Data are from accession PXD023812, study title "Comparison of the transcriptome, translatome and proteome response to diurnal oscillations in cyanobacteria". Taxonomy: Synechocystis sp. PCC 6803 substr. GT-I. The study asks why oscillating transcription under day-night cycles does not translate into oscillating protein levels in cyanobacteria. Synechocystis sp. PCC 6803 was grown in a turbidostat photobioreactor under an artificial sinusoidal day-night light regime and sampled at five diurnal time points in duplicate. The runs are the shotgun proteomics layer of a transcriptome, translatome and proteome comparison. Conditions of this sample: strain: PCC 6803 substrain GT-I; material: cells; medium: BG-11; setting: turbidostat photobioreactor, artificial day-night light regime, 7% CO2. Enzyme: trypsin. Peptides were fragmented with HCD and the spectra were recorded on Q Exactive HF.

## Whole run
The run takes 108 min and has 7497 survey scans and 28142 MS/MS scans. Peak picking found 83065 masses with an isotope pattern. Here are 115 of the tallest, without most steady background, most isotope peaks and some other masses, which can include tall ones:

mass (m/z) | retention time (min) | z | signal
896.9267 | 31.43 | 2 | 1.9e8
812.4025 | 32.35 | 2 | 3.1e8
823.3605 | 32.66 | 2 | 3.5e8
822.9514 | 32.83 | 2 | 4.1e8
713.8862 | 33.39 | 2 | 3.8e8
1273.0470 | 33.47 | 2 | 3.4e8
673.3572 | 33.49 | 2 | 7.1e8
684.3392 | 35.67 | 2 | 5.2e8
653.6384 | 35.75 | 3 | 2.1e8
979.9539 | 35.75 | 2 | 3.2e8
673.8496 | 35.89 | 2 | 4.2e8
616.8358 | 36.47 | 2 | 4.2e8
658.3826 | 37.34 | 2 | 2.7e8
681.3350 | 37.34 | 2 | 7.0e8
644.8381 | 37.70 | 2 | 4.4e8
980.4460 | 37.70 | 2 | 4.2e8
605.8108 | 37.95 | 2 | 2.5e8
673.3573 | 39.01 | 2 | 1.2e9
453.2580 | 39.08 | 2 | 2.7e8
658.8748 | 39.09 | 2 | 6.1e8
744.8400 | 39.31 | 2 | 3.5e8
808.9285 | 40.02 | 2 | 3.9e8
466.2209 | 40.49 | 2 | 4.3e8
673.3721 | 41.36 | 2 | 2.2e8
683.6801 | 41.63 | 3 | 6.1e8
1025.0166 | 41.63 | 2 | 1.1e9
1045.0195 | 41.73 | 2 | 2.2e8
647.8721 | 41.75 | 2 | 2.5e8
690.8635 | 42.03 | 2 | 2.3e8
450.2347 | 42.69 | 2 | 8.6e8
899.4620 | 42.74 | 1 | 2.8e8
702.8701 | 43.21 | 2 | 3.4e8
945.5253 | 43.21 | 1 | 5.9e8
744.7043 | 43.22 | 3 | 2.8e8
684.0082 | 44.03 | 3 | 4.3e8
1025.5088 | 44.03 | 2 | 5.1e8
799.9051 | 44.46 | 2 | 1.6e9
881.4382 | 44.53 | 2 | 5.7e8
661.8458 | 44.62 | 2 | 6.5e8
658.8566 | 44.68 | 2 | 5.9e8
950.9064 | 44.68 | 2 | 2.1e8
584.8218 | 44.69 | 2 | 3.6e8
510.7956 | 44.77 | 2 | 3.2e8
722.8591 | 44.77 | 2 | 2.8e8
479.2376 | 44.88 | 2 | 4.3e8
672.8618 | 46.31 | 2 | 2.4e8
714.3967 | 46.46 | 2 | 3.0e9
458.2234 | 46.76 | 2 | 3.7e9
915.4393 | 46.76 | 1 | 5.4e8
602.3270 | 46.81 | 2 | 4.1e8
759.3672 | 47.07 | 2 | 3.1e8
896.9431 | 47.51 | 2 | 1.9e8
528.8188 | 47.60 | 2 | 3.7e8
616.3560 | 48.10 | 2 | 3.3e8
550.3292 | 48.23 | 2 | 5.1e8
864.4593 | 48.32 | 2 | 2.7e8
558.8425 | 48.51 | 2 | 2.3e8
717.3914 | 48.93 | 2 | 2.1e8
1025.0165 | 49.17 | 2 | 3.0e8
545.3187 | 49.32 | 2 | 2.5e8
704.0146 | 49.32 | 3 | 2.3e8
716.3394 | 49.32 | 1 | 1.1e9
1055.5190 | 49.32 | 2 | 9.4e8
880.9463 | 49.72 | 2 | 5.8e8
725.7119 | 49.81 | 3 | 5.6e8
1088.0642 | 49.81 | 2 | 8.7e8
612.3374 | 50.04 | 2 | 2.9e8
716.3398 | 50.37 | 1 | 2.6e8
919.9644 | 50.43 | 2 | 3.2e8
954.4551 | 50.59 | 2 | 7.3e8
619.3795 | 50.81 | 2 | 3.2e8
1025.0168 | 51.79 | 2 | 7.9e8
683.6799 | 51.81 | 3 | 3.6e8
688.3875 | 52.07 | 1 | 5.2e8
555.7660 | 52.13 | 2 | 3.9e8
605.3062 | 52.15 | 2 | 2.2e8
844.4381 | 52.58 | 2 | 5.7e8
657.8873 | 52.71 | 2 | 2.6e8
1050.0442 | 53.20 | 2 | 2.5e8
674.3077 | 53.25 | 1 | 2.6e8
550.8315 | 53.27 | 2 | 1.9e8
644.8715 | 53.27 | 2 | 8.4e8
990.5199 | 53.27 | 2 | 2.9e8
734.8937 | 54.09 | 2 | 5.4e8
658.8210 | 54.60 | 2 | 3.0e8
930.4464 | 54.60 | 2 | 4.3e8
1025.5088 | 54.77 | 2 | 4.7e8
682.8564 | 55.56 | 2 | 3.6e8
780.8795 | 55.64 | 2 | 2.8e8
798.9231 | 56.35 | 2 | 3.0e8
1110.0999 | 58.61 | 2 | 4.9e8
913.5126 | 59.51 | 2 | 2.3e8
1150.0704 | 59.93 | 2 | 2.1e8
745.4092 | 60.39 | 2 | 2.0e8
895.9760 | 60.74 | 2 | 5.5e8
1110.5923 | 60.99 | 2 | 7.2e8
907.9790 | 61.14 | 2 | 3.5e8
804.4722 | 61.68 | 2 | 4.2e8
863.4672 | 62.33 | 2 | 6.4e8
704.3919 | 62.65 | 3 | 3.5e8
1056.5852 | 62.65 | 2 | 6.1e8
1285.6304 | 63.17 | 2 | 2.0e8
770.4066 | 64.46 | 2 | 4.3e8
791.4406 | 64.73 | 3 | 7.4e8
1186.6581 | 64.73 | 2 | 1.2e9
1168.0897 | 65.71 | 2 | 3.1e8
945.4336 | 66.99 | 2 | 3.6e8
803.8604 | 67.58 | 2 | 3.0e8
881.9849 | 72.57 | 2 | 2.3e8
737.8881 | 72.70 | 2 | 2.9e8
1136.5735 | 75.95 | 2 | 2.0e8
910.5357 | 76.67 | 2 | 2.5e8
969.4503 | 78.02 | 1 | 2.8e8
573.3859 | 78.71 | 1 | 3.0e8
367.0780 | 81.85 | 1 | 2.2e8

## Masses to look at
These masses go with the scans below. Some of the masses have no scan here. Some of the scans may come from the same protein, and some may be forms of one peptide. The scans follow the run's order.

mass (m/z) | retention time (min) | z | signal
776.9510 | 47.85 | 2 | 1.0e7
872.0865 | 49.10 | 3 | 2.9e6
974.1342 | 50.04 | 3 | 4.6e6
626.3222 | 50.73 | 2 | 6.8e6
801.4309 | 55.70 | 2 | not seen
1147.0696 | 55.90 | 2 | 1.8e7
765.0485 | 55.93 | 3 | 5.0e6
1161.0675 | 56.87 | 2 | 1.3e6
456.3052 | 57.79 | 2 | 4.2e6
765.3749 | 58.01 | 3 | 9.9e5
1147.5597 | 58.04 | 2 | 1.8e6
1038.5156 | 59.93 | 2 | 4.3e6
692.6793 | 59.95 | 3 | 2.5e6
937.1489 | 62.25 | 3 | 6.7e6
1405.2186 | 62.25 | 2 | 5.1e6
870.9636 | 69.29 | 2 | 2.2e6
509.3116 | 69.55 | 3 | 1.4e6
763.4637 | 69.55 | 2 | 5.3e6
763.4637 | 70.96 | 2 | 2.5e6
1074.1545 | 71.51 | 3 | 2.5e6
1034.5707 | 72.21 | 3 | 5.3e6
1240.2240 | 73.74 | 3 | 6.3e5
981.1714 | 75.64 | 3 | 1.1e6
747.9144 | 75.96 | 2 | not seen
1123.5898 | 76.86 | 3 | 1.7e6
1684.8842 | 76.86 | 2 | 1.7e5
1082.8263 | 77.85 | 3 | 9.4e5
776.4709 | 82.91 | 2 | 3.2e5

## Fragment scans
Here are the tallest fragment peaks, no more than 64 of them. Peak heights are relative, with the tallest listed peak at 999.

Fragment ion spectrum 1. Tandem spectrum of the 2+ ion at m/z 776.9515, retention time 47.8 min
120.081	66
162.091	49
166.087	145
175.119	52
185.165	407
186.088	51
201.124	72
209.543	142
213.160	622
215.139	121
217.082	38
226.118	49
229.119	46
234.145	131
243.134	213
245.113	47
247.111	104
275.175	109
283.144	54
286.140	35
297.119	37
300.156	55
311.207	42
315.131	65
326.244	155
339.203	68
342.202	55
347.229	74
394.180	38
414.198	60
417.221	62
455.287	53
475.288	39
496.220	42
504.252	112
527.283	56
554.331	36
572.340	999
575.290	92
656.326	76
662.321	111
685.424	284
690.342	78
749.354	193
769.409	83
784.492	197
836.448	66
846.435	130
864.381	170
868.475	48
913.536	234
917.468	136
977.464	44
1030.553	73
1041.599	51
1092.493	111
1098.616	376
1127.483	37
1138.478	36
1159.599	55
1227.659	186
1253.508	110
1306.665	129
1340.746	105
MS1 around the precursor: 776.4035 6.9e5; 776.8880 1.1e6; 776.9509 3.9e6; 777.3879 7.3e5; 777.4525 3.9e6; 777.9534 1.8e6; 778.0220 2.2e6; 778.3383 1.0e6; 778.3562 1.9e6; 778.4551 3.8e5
Candidates, best first:
1. LVLEGQEVLPGAISK: secure, 99%
What each peak is: a2 185.17 | internal-GQ 186.09 | internal-IS 201.12 | b2 213.16 | internal-LE-CO 215.14 | internal-PGA 226.12 | internal-EV 229.12 | y2 234.15 | internal-LE 243.13 | internal-EGQ-H2O 297.12 | internal-LEG 300.16 | internal-EGQ 315.13 | b3 326.24 | internal-LPGA 339.20 | internal-VLE 342.20 | y3 347.23 | internal-GQEV 414.20 | b4 455.29 | y5 475.29 | y6-H2O 554.33 | y6 572.34 | y7 685.42 | b7 769.41 | y8 784.49 | b8 868.48 | y9 913.54 | y10 1041.60 | y11 1098.62 | y12 1227.66 | y13 1340.75

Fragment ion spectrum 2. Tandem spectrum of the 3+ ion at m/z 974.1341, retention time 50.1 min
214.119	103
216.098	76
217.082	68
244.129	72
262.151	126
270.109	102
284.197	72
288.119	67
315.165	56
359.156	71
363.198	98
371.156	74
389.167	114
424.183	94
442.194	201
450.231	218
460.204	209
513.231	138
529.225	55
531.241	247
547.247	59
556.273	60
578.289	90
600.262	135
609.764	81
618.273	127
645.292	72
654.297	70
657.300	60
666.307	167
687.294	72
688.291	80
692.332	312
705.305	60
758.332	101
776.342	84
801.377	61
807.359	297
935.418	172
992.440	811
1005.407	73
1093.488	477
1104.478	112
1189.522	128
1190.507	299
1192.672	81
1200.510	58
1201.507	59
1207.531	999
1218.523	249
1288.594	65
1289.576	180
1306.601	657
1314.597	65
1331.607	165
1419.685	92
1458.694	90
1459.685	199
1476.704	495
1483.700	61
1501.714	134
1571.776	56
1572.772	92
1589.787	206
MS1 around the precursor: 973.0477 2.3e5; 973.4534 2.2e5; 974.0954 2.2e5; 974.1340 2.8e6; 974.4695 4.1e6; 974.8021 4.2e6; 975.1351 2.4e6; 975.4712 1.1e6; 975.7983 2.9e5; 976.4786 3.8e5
Candidates, best first:
1. ATDTAASSANN[+0.9840]VNILGIVNTGQDNQSTSR: uncertain, 60%
2. ATDTAASSAN[+0.9840]NVNILGIVNTGQDNQSTSR: uncertain, 40%
These differ only in where the modification sits.
What each peak is under the best match: internal-VN 214.12 | internal-NT 216.10 | internal-TD 217.08 | internal-TAA 244.13 | y2 262.15 | b3-H2O 270.11 | internal-ILG 284.20 | b3 288.12 | internal-VNT 315.17 | internal-DTAA 359.16 | y3 363.20 | b4-H2O 371.16 | b4 389.17 | b5-H2O 442.19 | y4 450.23 | b5 460.20 | b6-H2O 513.23 | b6 531.24 | y10^2 547.25 | y5 578.29 | b7-H2O 600.26 | b7 618.27 | y12-NH3^2 645.29 | b8-H2O 687.29 | y6 692.33 | b8 705.31 | b9-H2O 758.33 | b9 776.34 | y7 807.36 | y8 935.42 | y9 992.44 | b11 1005.41 | y10 1093.49 | b12 1104.48 | y11-H2O 1189.52 | y11-NH3 1190.51 | b13-H2O 1200.51 | b13-NH3 1201.51 | y11 1207.53 | b13 1218.52 | y12-H2O 1288.59 | y12-NH3 1289.58 | y12 1306.60 | b14 1331.61 | y13 1419.69 | y14-H2O 1458.69 | y14-NH3 1459.69 | y14 1476.70 | b16-H2O 1483.70 | b16 1501.71 | y15-H2O 1571.78 | y15-NH3 1572.77 | y15 1589.79

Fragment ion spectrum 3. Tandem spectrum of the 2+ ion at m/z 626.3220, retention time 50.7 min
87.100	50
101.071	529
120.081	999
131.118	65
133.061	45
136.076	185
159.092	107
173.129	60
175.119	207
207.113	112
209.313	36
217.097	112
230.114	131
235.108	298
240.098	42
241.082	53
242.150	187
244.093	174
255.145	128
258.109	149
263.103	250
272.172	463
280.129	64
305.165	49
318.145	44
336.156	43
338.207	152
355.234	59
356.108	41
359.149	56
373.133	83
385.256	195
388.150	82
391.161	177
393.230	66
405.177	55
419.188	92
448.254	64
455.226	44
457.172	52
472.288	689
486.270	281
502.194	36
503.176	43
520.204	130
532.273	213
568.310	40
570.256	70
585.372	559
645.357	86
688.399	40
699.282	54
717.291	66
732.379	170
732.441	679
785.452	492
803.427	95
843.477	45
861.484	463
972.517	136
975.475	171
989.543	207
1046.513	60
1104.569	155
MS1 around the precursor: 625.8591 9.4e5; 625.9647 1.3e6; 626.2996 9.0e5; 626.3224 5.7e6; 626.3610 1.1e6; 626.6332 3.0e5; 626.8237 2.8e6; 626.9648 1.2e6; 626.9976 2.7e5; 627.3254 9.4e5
Candidates, best first:
1. FDQEFLSLPR: secure, 99%
What each peak is: Imm-Q 101.07 | Imm-F 120.08 | y1 175.12 | internal-QE-CO 230.11 | a2 235.11 | internal-QE-H2O 240.10 | internal-DQ 244.09 | y2-NH3 255.15 | internal-QE 258.11 | b2 263.10 | y2 272.17 | internal-DQE 373.13 | y3 385.26 | b3 391.16 | internal-QEF 405.18 | y4 472.29 | y8-H2O^2 486.27 | b4-H2O 502.19 | b4-NH3 503.18 | b4 520.20 | y5 585.37 | y6 732.44 | y7-H2O 843.48 | y7 861.48 | y8-NH3 972.52 | y8 989.54 | y9 1104.57
Probably co-isolated: YATYAM[+15.9949]LAGDASILDER, charge 3, m/z 625.96; its peaks: b3 336.16 | y3 419.19 | y4 532.27 | b5 570.26 | y5 645.36 | b6 717.29 | y7 803.43 | y9 975.48 | y10 1046.51

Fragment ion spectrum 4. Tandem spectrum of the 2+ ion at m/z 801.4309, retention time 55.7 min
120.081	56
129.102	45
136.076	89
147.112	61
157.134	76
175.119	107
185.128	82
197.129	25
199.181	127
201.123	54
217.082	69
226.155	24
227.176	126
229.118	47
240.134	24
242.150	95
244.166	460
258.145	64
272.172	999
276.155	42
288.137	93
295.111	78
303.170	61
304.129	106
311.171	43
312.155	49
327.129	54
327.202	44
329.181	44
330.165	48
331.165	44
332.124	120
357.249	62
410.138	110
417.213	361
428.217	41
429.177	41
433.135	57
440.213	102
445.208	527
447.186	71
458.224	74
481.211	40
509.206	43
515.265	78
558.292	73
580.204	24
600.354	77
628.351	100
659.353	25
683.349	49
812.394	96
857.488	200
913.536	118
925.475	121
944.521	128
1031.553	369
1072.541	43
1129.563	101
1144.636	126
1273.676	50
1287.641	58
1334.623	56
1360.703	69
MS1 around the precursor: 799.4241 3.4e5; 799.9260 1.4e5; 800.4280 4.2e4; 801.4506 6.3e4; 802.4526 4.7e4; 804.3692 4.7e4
Candidates, best first:
1. AGLSEISSPIIFDPR: secure, 99%
What each peak is: Imm-F 120.08 | y1 175.12 | internal-GLS-H2O 240.13 | b3 242.15 | internal-GLS 258.15 | y2 272.17 | b4-H2O 311.17 | internal-LSE-H2O 312.16 | b4 329.18 | internal-LSE 330.17 | b5-H2O 440.21 | b5 458.22 | y7 857.49 | y8 944.52 | y9 1031.55 | y10 1144.64 | y11 1273.68 | y12 1360.70

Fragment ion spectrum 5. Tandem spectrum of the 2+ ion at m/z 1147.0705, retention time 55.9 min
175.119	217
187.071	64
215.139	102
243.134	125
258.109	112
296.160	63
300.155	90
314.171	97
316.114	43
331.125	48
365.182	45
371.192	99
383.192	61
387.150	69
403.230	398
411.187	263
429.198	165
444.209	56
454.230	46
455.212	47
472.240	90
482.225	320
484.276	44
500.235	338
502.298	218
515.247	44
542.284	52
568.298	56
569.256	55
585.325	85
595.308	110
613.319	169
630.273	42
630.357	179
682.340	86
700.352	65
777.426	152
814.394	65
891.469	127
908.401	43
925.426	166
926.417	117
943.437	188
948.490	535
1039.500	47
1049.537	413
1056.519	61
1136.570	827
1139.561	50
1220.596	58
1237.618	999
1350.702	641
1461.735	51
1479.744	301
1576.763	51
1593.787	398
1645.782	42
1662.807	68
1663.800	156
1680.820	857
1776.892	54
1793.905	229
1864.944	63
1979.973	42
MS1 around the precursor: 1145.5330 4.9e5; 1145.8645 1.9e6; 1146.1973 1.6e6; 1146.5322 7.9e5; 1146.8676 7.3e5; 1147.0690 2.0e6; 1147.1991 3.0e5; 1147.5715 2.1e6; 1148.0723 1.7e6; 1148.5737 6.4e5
Candidates, best first:
1. ELADALSNELTSTGNFQVVER: secure, 99%
What each peak is: y1 175.12 | internal-AD 187.07 | a2 215.14 | b2 243.13 | internal-ADA 258.11 | b3-H2O 296.16 | internal-LAD 300.16 | b3 314.17 | internal-SNE 331.13 | internal-LADA 371.19 | y3 403.23 | b4-H2O 411.19 | b4 429.20 | internal-LSNE 444.21 | a5 472.24 | b5-H2O 482.23 | b5 500.24 | y4 502.30 | a6 585.33 | b6-H2O 595.31 | b6 613.32 | y5 630.36 | b7-H2O 682.34 | b7 700.35 | y6 777.43 | b8 814.39 | y7 891.47 | b9-H2O 925.43 | b9-NH3 926.42 | b9 943.44 | y8 948.49 | b10-NH3 1039.50 | y9 1049.54 | b10 1056.52 | y10 1136.57 | b11-H2O 1139.56 | y11-NH3 1220.60 | y11 1237.62 | y12 1350.70 | y13-H2O 1461.74 | y13 1479.74 | y14-NH3 1576.76 | y14 1593.79 | b16-H2O 1645.78 | y15-H2O 1662.81 | y15 1680.82 | y16-NH3 1776.89 | y16 1793.91 | y17 1864.94 | y18 1979.97

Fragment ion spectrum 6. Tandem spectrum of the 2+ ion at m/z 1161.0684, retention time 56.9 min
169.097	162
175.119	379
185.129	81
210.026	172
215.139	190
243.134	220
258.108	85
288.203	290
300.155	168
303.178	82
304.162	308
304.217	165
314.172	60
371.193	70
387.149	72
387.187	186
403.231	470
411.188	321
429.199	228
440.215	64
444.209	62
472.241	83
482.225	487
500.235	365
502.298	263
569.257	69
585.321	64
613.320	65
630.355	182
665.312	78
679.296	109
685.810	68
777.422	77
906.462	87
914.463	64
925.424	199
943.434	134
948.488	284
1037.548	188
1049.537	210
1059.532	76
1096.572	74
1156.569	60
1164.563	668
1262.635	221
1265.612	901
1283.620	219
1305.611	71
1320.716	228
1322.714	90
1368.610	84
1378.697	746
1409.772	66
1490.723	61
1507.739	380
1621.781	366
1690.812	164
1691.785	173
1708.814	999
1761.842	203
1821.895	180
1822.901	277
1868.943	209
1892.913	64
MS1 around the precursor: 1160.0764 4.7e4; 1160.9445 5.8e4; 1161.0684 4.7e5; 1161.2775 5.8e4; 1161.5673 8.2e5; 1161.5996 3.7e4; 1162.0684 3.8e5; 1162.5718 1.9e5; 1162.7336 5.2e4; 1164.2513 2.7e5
Against scan 5, the neutral mass is about 28.00 Da heavier. Shared peaks include that scan's b9, y1, y3, y4, y5, y6, y8 and y9. Moved by the same mass: that scan's y10 to 1164.56, y11 to 1265.61, y12 to 1378.70, y13 to 1507.74, y14 to 1621.78.
Candidates, best first:
1. ELADALSNELTS[+27.9949]TGNFQVVER: probable, 90%
What each peak is: y1 175.12 | internal-LA 185.13 | a2 215.14 | b2 243.13 | internal-ADA 258.11 | internal-LAD 300.16 | y2 304.16 | b3 314.17 | internal-LADA 371.19 | internal-DALS 387.19 | y3 403.23 | b4-H2O 411.19 | b4 429.20 | internal-LSNE 444.21 | a5 472.24 | b5-H2O 482.23 | b5 500.24 | y4 502.30 | a6 585.32 | b6 613.32 | y5 630.36 | y6 777.42 | b9-H2O 925.42 | b9 943.43 | y8 948.49 | y9 1049.54 | y10 1164.56 | y11 1265.61 | y12 1378.70 | y13-NH3 1490.72 | y13 1507.74 | y14 1621.78 | y15-H2O 1690.81 | b16 1691.79 | y15 1708.81 | y16 1821.90 | y16 iso1 1822.90

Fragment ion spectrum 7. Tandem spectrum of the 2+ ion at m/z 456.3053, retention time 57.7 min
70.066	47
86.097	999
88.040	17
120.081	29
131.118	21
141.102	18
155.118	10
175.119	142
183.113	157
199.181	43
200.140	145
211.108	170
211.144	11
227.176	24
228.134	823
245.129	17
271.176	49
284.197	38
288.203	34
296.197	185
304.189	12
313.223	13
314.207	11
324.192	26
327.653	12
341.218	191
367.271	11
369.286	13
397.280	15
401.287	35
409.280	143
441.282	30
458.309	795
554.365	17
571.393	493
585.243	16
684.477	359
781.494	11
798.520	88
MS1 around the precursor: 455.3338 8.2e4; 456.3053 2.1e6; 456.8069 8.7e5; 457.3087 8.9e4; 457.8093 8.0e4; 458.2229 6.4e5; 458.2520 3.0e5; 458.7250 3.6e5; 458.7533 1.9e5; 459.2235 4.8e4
Candidates, best first:
1. LNLLGLIR: secure, 99%
What each peak is: Imm-L/I 86.10 | y1 175.12 | internal-LL-CO 199.18 | a2 200.14 | b2-NH3 211.11 | internal-LL 227.18 | b2 228.13 | y2-NH3 271.18 | internal-LLG 284.20 | y2 288.20 | a3 313.22 | b3-NH3 324.19 | b3 341.22 | internal-LLGL 397.28 | y3 401.29 | y4-NH3 441.28 | y4 458.31 | y5-NH3 554.37 | y5 571.39 | y6 684.48 | y7-NH3 781.49 | y7 798.52

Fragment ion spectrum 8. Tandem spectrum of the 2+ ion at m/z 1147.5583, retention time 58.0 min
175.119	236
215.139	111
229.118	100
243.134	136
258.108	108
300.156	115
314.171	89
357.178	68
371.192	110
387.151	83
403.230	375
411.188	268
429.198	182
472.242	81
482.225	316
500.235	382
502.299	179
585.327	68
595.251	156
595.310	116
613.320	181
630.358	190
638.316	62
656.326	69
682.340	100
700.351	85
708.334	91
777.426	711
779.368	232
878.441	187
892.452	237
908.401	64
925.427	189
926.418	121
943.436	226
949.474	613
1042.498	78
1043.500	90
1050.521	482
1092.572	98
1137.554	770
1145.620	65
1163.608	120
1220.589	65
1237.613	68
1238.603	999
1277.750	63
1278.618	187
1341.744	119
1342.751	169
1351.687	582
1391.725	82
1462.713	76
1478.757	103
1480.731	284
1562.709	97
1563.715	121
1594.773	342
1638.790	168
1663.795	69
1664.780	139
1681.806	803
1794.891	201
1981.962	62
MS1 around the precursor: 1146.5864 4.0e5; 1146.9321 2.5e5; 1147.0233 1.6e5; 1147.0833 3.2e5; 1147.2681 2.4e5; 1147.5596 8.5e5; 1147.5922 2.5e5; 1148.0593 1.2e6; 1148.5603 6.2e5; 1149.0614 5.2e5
Against scan 5, the neutral mass is about 0.98 Da heavier. The peaks in common include that scan's b6, b7, b9, y1, y3, y4, y5 and y6. Moved by the same mass: scan 5's y7 to 892.45, y8 to 949.47, y9 to 1050.52, y10 to 1137.55, y11 to 1238.60.
Candidates, best first:
1. ELADALSNELTSTGN[+0.9840]FQVVER: secure, 99%
What each peak is: y1 175.12 | a2 215.14 | internal-VE 229.12 | b2 243.13 | internal-ADA 258.11 | internal-LAD 300.16 | b3 314.17 | internal-NEL 357.18 | internal-LADA 371.19 | y3 403.23 | b4-H2O 411.19 | b4 429.20 | a5 472.24 | b5-H2O 482.23 | b5 500.24 | y4 502.30 | a6 585.33 | b6-H2O 595.31 | b6 613.32 | y5 630.36 | b7-H2O 682.34 | b7 700.35 | y6 777.43 | y7 892.45 | b9-H2O 925.43 | b9-NH3 926.42 | b9 943.44 | y8 949.47 | y9 1050.52 | y10 1137.55 | y11-H2O 1220.59 | y11 1238.60 | y12 1351.69 | y13-H2O 1462.71 | y13 1480.73 | y14 1594.77 | y15-H2O 1663.80 | b16 1664.78 | y15 1681.81 | y16 1794.89

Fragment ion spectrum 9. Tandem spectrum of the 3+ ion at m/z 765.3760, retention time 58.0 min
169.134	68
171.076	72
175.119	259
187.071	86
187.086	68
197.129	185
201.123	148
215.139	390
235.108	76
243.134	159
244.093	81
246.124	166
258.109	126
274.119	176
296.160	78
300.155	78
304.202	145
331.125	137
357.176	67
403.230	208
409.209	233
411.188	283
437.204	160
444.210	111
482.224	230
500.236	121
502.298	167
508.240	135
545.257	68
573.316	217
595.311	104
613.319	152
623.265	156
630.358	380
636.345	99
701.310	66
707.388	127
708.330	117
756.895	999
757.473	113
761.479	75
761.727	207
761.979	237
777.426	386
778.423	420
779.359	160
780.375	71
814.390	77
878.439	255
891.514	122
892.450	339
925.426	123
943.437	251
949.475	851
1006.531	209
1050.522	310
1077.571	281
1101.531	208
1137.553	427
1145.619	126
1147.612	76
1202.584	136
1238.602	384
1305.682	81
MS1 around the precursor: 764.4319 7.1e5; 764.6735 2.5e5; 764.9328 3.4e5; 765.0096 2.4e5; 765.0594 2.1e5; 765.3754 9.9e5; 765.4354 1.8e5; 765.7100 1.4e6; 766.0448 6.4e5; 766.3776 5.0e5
The same neutral mass as scan 8, in a different charge state and at about the same time. Shared peaks include scan 8's y4, y5, y6, y7, y8, y9, y10 and y11.
Candidates, best first:
1. ELADALSNELTSTGN[+0.9840]FQVVER: secure, 99%
What each peak is: y1 175.12 | internal-AD 187.07 | internal-LS 201.12 | a2 215.14 | b2 243.13 | internal-NE 244.09 | internal-ADA 258.11 | b3-H2O 296.16 | internal-LAD 300.16 | internal-SNE 331.13 | internal-NEL 357.18 | y3 403.23 | b4-H2O 411.19 | internal-LSNE 444.21 | b5-H2O 482.22 | b5 500.24 | y4 502.30 | b6-H2O 595.31 | b6 613.32 | y5 630.36 | y6 777.43 | b8 814.39 | y7 892.45 | b9-H2O 925.43 | b9 943.44 | y8 949.48 | y9 1050.52 | y10 1137.55 | y11 1238.60

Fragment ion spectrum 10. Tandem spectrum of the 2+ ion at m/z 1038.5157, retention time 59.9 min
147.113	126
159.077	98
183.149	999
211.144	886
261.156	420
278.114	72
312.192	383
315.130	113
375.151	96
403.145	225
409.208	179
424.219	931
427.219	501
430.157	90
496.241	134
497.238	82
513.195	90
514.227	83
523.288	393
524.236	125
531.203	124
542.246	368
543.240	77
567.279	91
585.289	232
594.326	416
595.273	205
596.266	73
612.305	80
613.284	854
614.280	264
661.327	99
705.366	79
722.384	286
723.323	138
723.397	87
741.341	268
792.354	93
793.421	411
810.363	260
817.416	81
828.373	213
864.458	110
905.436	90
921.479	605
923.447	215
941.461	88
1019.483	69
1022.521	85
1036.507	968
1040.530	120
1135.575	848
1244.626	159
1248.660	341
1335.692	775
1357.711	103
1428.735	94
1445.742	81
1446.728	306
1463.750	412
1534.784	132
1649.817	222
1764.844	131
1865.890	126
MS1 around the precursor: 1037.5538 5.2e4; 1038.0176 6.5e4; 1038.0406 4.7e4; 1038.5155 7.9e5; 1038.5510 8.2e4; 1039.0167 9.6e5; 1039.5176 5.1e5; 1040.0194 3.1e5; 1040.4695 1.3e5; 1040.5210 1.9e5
Candidates, best first:
1. IMEMAAAIADQLGVTEQQR isolated at M+1: uncertain, 60%
What each peak is: y5 661.33 | y7 817.42 | y11 1244.63 | y12 1357.71 | y13 1428.74

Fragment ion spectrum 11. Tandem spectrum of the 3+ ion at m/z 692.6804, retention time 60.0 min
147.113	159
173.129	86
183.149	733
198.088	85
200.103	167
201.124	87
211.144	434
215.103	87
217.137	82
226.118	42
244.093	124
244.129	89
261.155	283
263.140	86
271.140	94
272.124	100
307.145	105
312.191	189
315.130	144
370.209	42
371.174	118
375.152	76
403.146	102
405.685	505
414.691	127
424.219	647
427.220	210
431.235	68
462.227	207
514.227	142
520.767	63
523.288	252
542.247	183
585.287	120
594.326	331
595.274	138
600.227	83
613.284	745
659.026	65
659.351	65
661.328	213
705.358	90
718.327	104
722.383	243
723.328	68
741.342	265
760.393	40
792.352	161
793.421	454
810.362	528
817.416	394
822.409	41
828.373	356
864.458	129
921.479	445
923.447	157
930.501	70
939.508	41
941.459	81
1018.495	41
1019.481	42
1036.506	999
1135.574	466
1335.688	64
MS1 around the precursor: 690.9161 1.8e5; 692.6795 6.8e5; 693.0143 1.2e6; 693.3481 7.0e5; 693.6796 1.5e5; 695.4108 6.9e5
Candidates, best first:
1. IMEMAAAIADQLGVTEQQR isolated at M+1: probable, 85%
What each peak is: a2 217.14 | y3 431.24 | y5 661.33 | b7 718.33 | y6 760.39 | y7 817.42 | y8 930.50

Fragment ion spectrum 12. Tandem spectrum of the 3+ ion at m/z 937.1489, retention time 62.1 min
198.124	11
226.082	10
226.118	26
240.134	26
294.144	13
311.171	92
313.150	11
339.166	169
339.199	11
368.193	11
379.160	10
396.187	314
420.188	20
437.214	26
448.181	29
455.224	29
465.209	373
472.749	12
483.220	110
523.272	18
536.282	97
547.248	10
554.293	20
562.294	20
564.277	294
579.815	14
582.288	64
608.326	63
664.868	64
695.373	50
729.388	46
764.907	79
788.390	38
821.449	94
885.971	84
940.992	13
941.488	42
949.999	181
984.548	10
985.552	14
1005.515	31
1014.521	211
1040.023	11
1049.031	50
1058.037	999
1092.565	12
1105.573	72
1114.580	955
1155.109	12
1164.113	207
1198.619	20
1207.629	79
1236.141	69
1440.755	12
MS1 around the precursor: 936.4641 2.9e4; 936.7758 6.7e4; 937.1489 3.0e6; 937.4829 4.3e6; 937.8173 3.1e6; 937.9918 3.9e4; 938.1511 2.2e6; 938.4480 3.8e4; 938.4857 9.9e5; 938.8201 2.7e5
Candidates, best first:
1. [-17.0265]-QNLGSVLSEQELAELGLTRPETSAQR: secure, 99%
What each peak is: b2 226.08 | a3 311.17 | b3 339.17 | a4 368.19 | b4-NH3 379.16 | b4 396.19 | a5 455.22 | b5-H2O 465.21 | y8^2 472.75 | b5 483.22 | y9^2 523.27 | a6 554.29 | y5 562.29 | b6-H2O 564.28 | y10^2 579.82 | b6 582.29 | y11^2 608.33 | y12^2 664.87 | b7 695.37 | y13^2 729.39 | y14^2 764.91 | y7 788.39 | y15^2 821.45 | y16^2 885.97 | y17-H2O^2 940.99 | y17-NH3^2 941.49 | y17^2 950.00 | y18-H2O^2 1005.52 | y18^2 1014.52 | y19-H2O^2 1049.03 | y19^2 1058.04 | y20-H2O^2 1105.57 | y20^2 1114.58 | y21-H2O^2 1155.11 | y21^2 1164.11 | y11-NH3 1198.62 | y22^2 1207.63 | y23^2 1236.14 | y13-NH3 1440.76

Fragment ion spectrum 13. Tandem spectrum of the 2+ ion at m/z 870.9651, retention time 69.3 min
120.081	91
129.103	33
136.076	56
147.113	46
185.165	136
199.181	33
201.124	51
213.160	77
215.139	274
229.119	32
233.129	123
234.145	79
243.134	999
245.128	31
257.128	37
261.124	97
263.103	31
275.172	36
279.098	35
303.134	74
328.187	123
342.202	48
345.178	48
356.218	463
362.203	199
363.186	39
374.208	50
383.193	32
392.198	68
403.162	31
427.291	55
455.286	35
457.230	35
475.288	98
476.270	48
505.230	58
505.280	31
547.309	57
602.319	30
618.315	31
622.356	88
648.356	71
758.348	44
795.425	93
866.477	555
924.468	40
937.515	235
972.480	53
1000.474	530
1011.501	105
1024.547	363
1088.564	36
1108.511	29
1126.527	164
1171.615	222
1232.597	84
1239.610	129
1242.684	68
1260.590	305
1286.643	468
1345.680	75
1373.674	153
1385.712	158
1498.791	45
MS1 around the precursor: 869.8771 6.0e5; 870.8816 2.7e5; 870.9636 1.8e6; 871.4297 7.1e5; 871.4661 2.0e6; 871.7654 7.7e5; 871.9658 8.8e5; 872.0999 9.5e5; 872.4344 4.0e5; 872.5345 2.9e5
Candidates, best first:
1. LELVDFSAPFFISGAK: secure, 99%
What each peak is: Imm-F 120.08 | y1-H2O 129.10 | y1 147.11 | internal-LV-CO 185.17 | y2-NH3 201.12 | internal-LV 213.16 | a2 215.14 | b2 243.13 | internal-PF 245.13 | internal-DF 263.10 | y3 275.17 | internal-LVD 328.19 | internal-ELV 342.20 | y4-NH3 345.18 | b3 356.22 | y4 362.20 | internal-PFF 392.20 | a4 427.29 | b4 455.29 | internal-ELVD 457.23 | y5 475.29 | internal-PFFI 505.28 | y6 622.36 | y8 866.48 | y9 937.52 | y10 1024.55 | y11 1171.62 | y12 1286.64 | y13 1385.71 | y14 1498.79

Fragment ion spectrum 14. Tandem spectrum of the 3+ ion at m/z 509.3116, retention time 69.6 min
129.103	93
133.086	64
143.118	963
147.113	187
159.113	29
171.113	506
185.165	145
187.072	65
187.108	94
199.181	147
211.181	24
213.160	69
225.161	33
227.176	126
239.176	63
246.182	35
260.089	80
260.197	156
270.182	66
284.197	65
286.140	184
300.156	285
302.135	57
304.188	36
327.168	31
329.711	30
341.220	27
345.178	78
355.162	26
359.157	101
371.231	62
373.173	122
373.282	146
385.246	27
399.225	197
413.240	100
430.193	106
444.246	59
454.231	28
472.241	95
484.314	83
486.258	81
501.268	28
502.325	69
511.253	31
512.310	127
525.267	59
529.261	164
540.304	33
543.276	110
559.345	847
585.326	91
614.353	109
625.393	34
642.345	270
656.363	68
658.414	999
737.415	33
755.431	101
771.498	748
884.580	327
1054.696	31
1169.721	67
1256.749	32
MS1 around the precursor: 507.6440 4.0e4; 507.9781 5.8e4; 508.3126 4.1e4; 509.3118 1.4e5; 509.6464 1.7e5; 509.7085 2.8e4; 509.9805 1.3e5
Candidates, best first:
1. AVVSDGILLVGELLK: secure, 99%
What each peak is: y1-H2O 129.10 | a2 143.12 | y1 147.11 | internal-VS-CO 159.11 | b2 171.11 | internal-LV-CO 185.17 | internal-GE 187.07 | internal-VS 187.11 | internal-IL-CO 199.18 | internal-LV 213.16 | internal-IL 227.18 | internal-SDG 260.09 | y2 260.20 | b3 270.18 | internal-GIL 284.20 | internal-DGI 286.14 | internal-GEL 300.16 | internal-VSD 302.14 | y6^2 329.71 | internal-VSDG 359.16 | internal-SDGI 373.17 | y3 373.28 | internal-DGIL 399.23 | internal-GELL 413.24 | a5 444.25 | b5-H2O 454.23 | b5 472.24 | y4-H2O 484.31 | a6 501.27 | y4 502.33 | b6-H2O 511.25 | b6 529.26 | y5 559.35 | a7 614.35 | b7 642.35 | y6 658.41 | b8-H2O 737.42 | b8 755.43 | y7 771.50 | y8 884.58 | y10 1054.70 | y11 1169.72 | y12 1256.75

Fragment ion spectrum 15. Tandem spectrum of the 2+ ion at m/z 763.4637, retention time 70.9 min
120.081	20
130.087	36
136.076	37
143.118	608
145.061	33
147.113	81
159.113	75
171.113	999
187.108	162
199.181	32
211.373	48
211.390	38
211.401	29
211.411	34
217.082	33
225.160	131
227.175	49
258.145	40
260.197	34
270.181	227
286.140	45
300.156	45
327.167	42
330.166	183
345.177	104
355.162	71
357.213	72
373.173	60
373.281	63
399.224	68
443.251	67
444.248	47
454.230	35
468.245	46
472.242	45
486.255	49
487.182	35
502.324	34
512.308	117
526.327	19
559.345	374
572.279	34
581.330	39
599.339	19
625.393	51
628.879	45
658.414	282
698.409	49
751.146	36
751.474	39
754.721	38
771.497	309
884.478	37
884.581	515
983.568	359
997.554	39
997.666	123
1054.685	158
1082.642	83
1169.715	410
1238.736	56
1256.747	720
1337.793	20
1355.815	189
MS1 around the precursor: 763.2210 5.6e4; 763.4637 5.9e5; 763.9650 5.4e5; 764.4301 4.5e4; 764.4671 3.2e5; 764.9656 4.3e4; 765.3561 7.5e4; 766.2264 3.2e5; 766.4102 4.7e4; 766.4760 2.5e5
Same neutral mass as scan 14, at another charge. Recurring here: that scan's y4, y5, y6, y7, y8, y10, y11 and y12.
Candidates, best first:
1. AVVSDGILLVGELLK: secure, 99%
What each peak is: y1-NH3 130.09 | a2 143.12 | y1 147.11 | internal-VS-CO 159.11 | b2 171.11 | internal-VS 187.11 | internal-IL-CO 199.18 | internal-IL 227.18 | y2 260.20 | b3 270.18 | internal-DGI 286.14 | internal-GEL 300.16 | b4 357.21 | internal-SDGI 373.17 | y3 373.28 | internal-DGIL 399.22 | a5 444.25 | b5-H2O 454.23 | b5 472.24 | y4 502.32 | y5 559.35 | y12^2 628.88 | y6 658.41 | y7 771.50 | y8 884.58 | y9 997.67 | y10 1054.69 | y11 1169.72 | y12-H2O 1238.74 | y12 1256.75 | y13-H2O 1337.79 | y13 1355.82
Probably co-isolated: TDLIVPIGEWILR, charge 2, m/z 762.94; its peaks: b2 217.08 | b3 330.17 | b4 443.25 | y8 983.57 | y9 1082.64

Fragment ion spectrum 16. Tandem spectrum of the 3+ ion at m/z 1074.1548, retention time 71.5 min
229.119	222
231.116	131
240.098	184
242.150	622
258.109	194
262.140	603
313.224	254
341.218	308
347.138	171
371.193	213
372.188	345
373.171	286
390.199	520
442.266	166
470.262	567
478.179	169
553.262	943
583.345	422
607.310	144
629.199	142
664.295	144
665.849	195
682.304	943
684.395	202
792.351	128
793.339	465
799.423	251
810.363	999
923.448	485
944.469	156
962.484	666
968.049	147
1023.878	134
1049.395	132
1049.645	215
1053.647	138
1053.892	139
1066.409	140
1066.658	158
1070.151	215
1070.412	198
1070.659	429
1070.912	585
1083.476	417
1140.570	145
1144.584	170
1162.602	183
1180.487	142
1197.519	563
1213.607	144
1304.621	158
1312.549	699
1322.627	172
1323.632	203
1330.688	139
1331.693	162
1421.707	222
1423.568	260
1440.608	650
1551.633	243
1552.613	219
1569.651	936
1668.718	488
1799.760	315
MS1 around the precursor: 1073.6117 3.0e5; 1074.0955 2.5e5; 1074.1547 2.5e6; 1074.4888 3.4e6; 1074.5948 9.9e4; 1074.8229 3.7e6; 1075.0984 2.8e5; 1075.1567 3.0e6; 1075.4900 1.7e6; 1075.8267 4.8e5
Candidates, best first:
1. AGLVEITDYLSC[+57.0215]VMVEQDNC[+57.0215]IQEYQDK: secure, 99%
What each peak is: internal-VE 229.12 | internal-VM 231.12 | internal-EQ-H2O 240.10 | b3 242.15 | internal-EQ 258.11 | y2 262.14 | a4 313.22 | b4 341.22 | internal-SC[+57.0215]V 347.14 | internal-IQE 371.19 | y3-H2O 372.19 | y3-NH3 373.17 | y3 390.20 | a5 442.27 | b5 470.26 | internal-SC[+57.0215]VM 478.18 | y4 553.26 | b6 583.35 | y5-H2O 664.30 | y5 682.30 | b7 684.40 | y6-H2O 792.35 | y6-NH3 793.34 | b8 799.42 | y6 810.36 | y7 923.45 | b9-H2O 944.47 | b9 962.48 | y8 1083.48 | b11-H2O 1144.58 | b11 1162.60 | y9-NH3 1180.49 | y9 1197.52 | b12-H2O 1304.62 | y10 1312.55 | b12 1322.63 | b12 iso1 1323.63 | b13 1421.71 | y11-NH3 1423.57 | y11 1440.61 | y12-H2O 1551.63 | y12-NH3 1552.61 | y12 1569.65 | y13 1668.72 | y14 1799.76

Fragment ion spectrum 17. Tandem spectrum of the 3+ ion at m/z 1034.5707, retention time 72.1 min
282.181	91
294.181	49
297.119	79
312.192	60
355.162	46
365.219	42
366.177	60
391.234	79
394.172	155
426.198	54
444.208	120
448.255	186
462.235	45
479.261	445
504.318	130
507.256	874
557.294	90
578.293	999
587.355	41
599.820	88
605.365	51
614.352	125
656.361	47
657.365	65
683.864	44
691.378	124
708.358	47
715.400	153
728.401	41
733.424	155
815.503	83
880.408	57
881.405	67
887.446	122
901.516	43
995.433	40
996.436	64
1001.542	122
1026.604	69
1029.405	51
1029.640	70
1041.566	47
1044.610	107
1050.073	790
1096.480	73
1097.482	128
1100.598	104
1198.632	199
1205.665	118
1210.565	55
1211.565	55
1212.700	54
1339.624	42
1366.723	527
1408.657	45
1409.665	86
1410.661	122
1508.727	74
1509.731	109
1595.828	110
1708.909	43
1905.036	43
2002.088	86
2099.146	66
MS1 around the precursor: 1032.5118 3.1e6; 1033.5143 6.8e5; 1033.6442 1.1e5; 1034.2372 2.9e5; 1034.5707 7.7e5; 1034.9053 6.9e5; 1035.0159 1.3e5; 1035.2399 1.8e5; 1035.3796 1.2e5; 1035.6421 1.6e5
Candidates, best first: no confident match

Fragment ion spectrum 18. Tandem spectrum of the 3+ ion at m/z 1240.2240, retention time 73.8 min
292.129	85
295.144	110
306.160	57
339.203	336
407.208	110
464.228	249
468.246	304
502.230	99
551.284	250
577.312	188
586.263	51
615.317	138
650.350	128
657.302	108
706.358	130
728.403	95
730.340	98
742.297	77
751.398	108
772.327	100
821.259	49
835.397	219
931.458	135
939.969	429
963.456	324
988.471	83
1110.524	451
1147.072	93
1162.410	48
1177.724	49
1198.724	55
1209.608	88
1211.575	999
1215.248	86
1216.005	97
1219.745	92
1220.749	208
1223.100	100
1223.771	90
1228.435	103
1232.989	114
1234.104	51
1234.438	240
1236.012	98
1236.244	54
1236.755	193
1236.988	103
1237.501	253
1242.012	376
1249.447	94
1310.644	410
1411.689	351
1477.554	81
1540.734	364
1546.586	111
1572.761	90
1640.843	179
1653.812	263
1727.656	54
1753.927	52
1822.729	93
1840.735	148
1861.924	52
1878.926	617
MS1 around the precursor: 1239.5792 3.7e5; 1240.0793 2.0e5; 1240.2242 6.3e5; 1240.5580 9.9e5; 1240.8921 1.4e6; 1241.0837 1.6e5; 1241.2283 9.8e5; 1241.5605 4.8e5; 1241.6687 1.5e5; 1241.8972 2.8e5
Candidates, best first:
1. FFYQADC[+57.0215]DDSLDSYLPQLETVTFQEELGTMR: secure, 99%
What each peak is: internal-YQ 292.13 | b2 295.14 | y2 306.16 | internal-LPQ 339.20 | y3 407.21 | y4 464.23 | internal-PQLE 468.25 | y5 577.31 | b4 586.26 | b5 657.30 | y6 706.36 | b6 772.33 | y7 835.40 | y16-NH3^2 931.46 | y16^2 939.97 | y8 963.46 | y9 1110.52 | b9 1162.41 | y10 1211.58 | b10 1249.45 | y11 1310.64 | y12 1411.69 | b12 1477.55 | y13 1540.73 | b13-H2O 1546.59 | y14 1653.81 | b14 1727.66 | b15-H2O 1822.73 | b15 1840.74 | y16 1878.93

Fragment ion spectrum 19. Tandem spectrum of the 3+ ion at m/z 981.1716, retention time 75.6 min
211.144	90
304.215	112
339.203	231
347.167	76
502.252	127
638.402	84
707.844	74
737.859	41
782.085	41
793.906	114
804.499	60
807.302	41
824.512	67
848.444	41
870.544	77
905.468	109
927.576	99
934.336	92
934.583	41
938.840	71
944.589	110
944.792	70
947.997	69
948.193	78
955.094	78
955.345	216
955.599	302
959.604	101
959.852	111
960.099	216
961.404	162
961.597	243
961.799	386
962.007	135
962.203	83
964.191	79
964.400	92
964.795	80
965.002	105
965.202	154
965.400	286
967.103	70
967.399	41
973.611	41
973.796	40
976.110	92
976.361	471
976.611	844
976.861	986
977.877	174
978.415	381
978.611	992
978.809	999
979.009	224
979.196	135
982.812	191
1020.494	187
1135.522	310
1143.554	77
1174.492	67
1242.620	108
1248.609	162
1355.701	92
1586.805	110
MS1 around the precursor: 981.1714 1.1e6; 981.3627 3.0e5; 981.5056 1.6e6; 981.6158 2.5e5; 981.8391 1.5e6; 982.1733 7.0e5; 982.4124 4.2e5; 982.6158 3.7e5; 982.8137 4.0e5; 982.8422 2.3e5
Candidates, best first:
1. WLVC[+57.0215]LLDDQVLPLQIDN[+0.9840]GSTTLVGDR: probable, 90%
What each peak is: y3 347.17 | y15^2 793.91 | y8 848.44 | y9 905.47 | y10 1020.49 | y11 1135.52 | b9 1143.55 | b10 1242.62 | y12 1248.61 | b11 1355.70 | y15 1586.81

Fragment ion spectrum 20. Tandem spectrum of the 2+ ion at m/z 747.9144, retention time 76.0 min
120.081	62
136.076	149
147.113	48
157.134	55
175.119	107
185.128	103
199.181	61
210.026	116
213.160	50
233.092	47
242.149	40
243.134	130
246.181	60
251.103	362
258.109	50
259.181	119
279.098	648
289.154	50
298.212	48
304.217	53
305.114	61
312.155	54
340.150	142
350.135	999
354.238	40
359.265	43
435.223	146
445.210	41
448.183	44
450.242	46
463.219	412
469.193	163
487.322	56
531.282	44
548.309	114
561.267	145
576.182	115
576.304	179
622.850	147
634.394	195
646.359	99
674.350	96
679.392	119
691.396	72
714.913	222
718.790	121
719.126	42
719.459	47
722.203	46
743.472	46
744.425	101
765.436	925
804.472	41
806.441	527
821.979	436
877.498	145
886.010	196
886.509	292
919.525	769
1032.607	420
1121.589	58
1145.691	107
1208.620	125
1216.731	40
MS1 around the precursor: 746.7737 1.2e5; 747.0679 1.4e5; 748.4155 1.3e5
Candidates, best first:
1. N[+0.9840]YALILGDFGAIVK: secure, 98%
What each peak is: Imm-F 120.08 | Imm-Y 136.08 | y1 147.11 | internal-AL-CO 157.13 | internal-AL 185.13 | internal-IV 213.16 | internal-GAI 242.15 | y2 246.18 | a2 251.10 | b2 279.10 | internal-ALI 298.21 | b3 350.14 | y3 359.27 | a4 435.22 | b4-H2O 445.21 | b4 463.22 | y5 487.32 | a5 548.31 | b5 576.30 | y6 634.39 | y8 806.44 | y9 919.53 | y10 1032.61 | y11 1145.69 | y12 1216.73

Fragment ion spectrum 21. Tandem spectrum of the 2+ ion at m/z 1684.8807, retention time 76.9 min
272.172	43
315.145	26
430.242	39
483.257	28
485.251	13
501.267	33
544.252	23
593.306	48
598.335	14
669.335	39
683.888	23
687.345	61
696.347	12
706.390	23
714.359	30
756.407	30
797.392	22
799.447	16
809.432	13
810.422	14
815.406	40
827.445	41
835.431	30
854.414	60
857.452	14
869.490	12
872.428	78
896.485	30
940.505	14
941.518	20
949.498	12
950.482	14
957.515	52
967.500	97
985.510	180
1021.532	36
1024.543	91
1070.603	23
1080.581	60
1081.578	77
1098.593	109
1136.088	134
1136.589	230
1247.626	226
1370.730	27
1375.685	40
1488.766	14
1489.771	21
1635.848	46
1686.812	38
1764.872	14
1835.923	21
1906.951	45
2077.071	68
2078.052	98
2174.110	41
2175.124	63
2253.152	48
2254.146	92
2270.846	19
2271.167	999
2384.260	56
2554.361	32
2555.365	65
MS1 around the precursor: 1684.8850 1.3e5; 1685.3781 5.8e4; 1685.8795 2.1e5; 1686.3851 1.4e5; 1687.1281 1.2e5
Candidates, best first:
1. SAITQWQGLIPPGLAAEFLQPESVEIYGTPR: secure, 99%
What each peak is: y2 272.17 | internal-QW 315.15 | y4 430.24 | b5-H2O 483.26 | internal-WQGL 485.25 | b5 501.27 | internal-TQWQ 544.25 | y5 593.31 | b6-H2O 669.34 | b6 687.35 | y6 706.39 | b7-H2O 797.39 | b7 815.41 | y7 835.43 | b8-H2O 854.41 | b8 872.43 | a9 957.52 | b9-H2O 967.50 | b9 985.51 | y9 1021.53 | a10 1070.60 | b10-H2O 1080.58 | b10-NH3 1081.58 | b10 1098.59 | y21^2 1136.09 | y21^2 iso1 1136.59 | y11 1247.63 | y12 1375.69 | y13 1488.77 | y27-H2O^2 1489.77 | y14 1635.85 | y15 1764.87 | y16 1835.92 | y17 1906.95 | y19 2077.07 | y20 2174.11 | y20 iso1 2175.12 | y21-H2O 2253.15 | y21-NH3 2254.15 | y21 2271.17 | y22 2384.26 | y24 2554.36 | y24 iso1 2555.37

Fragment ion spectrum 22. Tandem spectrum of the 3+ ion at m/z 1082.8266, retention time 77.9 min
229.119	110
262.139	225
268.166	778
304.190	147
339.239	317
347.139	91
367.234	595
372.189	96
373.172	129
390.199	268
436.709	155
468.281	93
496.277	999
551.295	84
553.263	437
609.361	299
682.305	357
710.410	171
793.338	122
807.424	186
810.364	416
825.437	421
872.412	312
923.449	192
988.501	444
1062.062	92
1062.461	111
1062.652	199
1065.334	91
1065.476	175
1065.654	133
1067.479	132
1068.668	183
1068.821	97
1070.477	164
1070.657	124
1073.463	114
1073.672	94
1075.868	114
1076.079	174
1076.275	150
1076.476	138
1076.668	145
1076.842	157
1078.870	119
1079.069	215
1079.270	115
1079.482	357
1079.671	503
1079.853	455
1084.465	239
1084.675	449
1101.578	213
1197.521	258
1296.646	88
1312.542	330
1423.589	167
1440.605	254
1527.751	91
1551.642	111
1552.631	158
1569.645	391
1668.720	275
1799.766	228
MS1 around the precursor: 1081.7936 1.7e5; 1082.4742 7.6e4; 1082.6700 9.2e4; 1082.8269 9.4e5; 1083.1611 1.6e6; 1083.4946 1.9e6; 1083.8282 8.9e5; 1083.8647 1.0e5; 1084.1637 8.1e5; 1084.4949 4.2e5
Against scan 16, the neutral mass is about 26.02 Da heavier. The peaks in common include that scan's y6, y7, y9, y10, y11, y12, y13 and y14. Moved by the same mass: that scan's b3 to 268.17, b4 to 367.23, b5 to 496.28, b6 to 609.36, b7 to 710.41.
Candidates, best first:
1. [+26.0157]-AGLVEITDYLSC[+57.0215]VMVEQDNC[+57.0215]IQEYQDK: probable, 85%
What each peak is: internal-VE 229.12 | y2 262.14 | b3 268.17 | a4 339.24 | internal-SC[+57.0215]V 347.14 | b4 367.23 | y3-H2O 372.19 | y3-NH3 373.17 | y3 390.20 | a5 468.28 | b5 496.28 | y4 553.26 | b6 609.36 | y5 682.31 | b7 710.41 | y6-NH3 793.34 | b8-H2O 807.42 | y6 810.36 | b8 825.44 | y7 923.45 | b9 988.50 | y8-H2O 1065.48 | b10 1101.58 | y9 1197.52 | y10 1312.54 | y11-NH3 1423.59 | y11 1440.61 | y12-H2O 1551.64 | y12-NH3 1552.63 | y12 1569.65 | y13 1668.72 | y14 1799.77

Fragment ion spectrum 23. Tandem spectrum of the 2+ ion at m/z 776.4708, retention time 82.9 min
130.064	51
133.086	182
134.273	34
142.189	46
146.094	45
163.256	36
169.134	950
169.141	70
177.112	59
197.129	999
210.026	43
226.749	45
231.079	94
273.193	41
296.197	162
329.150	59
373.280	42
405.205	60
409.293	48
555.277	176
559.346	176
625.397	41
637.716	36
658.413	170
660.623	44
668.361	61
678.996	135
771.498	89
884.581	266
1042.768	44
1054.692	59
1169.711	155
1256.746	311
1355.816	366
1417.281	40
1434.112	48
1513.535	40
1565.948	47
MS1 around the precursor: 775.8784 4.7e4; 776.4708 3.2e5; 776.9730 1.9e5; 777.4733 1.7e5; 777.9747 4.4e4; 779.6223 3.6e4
Compared with scan 14, this peptide measures about 26.01 Da heavier. Recurring here: that scan's y3, y5, y6, y7, y8, y10, y11 and y12. Moved by the same mass: that scan's b2 to 197.13, b3 to 296.20, b6 to 555.28, b7 to 668.36.
Candidates, best first:
1. [+26.0157]-AVVSDGILLVGELLK: probable, 85%
What each peak is: a2 169.13 | b2 197.13 | b3 296.20 | y3 373.28 | b6 555.28 | y5 559.35 | y6 658.41 | b7 668.36 | y7 771.50 | y8 884.58 | y10 1054.69 | y11 1169.71 | y12 1256.75 | y13 1355.82

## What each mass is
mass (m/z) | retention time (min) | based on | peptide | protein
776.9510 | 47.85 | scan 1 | LVLEGQEVLPGAISK | slr1223
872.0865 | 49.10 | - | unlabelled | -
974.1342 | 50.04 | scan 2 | ATDTAASSANN[+0.9840]VNILGIVNTGQDNQSTSR (site uncertain) | Sll1835 protein (P73111)
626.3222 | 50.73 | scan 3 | FDQEFLSLPR | glyS
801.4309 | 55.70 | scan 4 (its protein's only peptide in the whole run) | AGLSEISSPIIFDPR | Sll1563 protein (P74273) (rests on one peptide)
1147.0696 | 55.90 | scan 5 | ELADALSNELTSTGNFQVVER | Sll1835 protein (P73111)
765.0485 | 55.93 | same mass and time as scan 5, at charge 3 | ELADALSNELTSTGNFQVVER | Sll1835 protein (P73111)
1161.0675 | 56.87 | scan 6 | ELADALSNELTS[+27.9949]TGNFQVVER | Sll1835 protein (P73111)
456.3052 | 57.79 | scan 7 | LNLLGLIR | glyS
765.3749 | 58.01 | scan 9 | ELADALSNELTSTGN[+0.9840]FQVVER | Sll1835 protein (P73111)
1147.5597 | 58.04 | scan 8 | ELADALSNELTSTGN[+0.9840]FQVVER | Sll1835 protein (P73111)
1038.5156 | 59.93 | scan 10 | IMEMAAAIADQLGVTEQQR isolated at M+1 (uncertain) | glyS, if the peptide is right
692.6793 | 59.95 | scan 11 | IMEMAAAIADQLGVTEQQR isolated at M+1 | glyS
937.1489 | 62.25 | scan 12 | [-17.0265]-QNLGSVLSEQELAELGLTRPETSAQR | Sll1835 protein (P73111)
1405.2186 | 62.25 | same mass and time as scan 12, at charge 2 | [-17.0265]-QNLGSVLSEQELAELGLTRPETSAQR | Sll1835 protein (P73111)
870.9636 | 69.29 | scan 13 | LELVDFSAPFFISGAK | Sll0064 protein (Q55146)
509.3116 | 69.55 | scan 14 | AVVSDGILLVGELLK | Sll0064 protein (Q55146)
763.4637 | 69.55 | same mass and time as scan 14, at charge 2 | AVVSDGILLVGELLK | Sll0064 protein (Q55146)
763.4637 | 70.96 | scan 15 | AVVSDGILLVGELLK | Sll0064 protein (Q55146)
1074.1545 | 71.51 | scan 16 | AGLVEITDYLSC[+57.0215]VMVEQDNC[+57.0215]IQEYQDK | Sll1835 protein (P73111)
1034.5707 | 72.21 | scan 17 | unlabelled | -
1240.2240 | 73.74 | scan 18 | FFYQADC[+57.0215]DDSLDSYLPQLETVTFQEELGTMR | glyS
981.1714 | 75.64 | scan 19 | WLVC[+57.0215]LLDDQVLPLQIDN[+0.9840]GSTTLVGDR | glyS
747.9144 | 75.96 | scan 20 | N[+0.9840]YALILGDFGAIVK | glyS
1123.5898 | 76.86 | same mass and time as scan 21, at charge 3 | SAITQWQGLIPPGLAAEFLQPESVEIYGTPR | glyS
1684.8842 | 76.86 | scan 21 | SAITQWQGLIPPGLAAEFLQPESVEIYGTPR | glyS
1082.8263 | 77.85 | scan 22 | [+26.0157]-AGLVEITDYLSC[+57.0215]VMVEQDNC[+57.0215]IQEYQDK | Sll1835 protein (P73111)
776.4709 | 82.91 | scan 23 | [+26.0157]-AVVSDGILLVGELLK | Sll0064 protein (Q55146)

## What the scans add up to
- Scans 2, 5, 6, 8, 9, 12, 16 and 22: 4 peptides of Sll1835 protein (sll1835, P73111). These scans cover residues 65-111, 187-215 and 224-250 of its 265 residues.
- Scans 3, 7, 11, 18, 19, 20 and 21: 7 peptides of Glycine--tRNA ligase beta subunit (glyS, Q55690). These scans cover residues 22-52, 162-187, 267-276, 334-364, 370-388 and 699-720 of its 722 residues. Scan 10 may belong here too.
- Scans 13, 14, 15 and 23: 2 peptides of Sll0064 protein (sll0064, Q55146). These scans cover residues 117-132 and 195-209 of its 275 residues.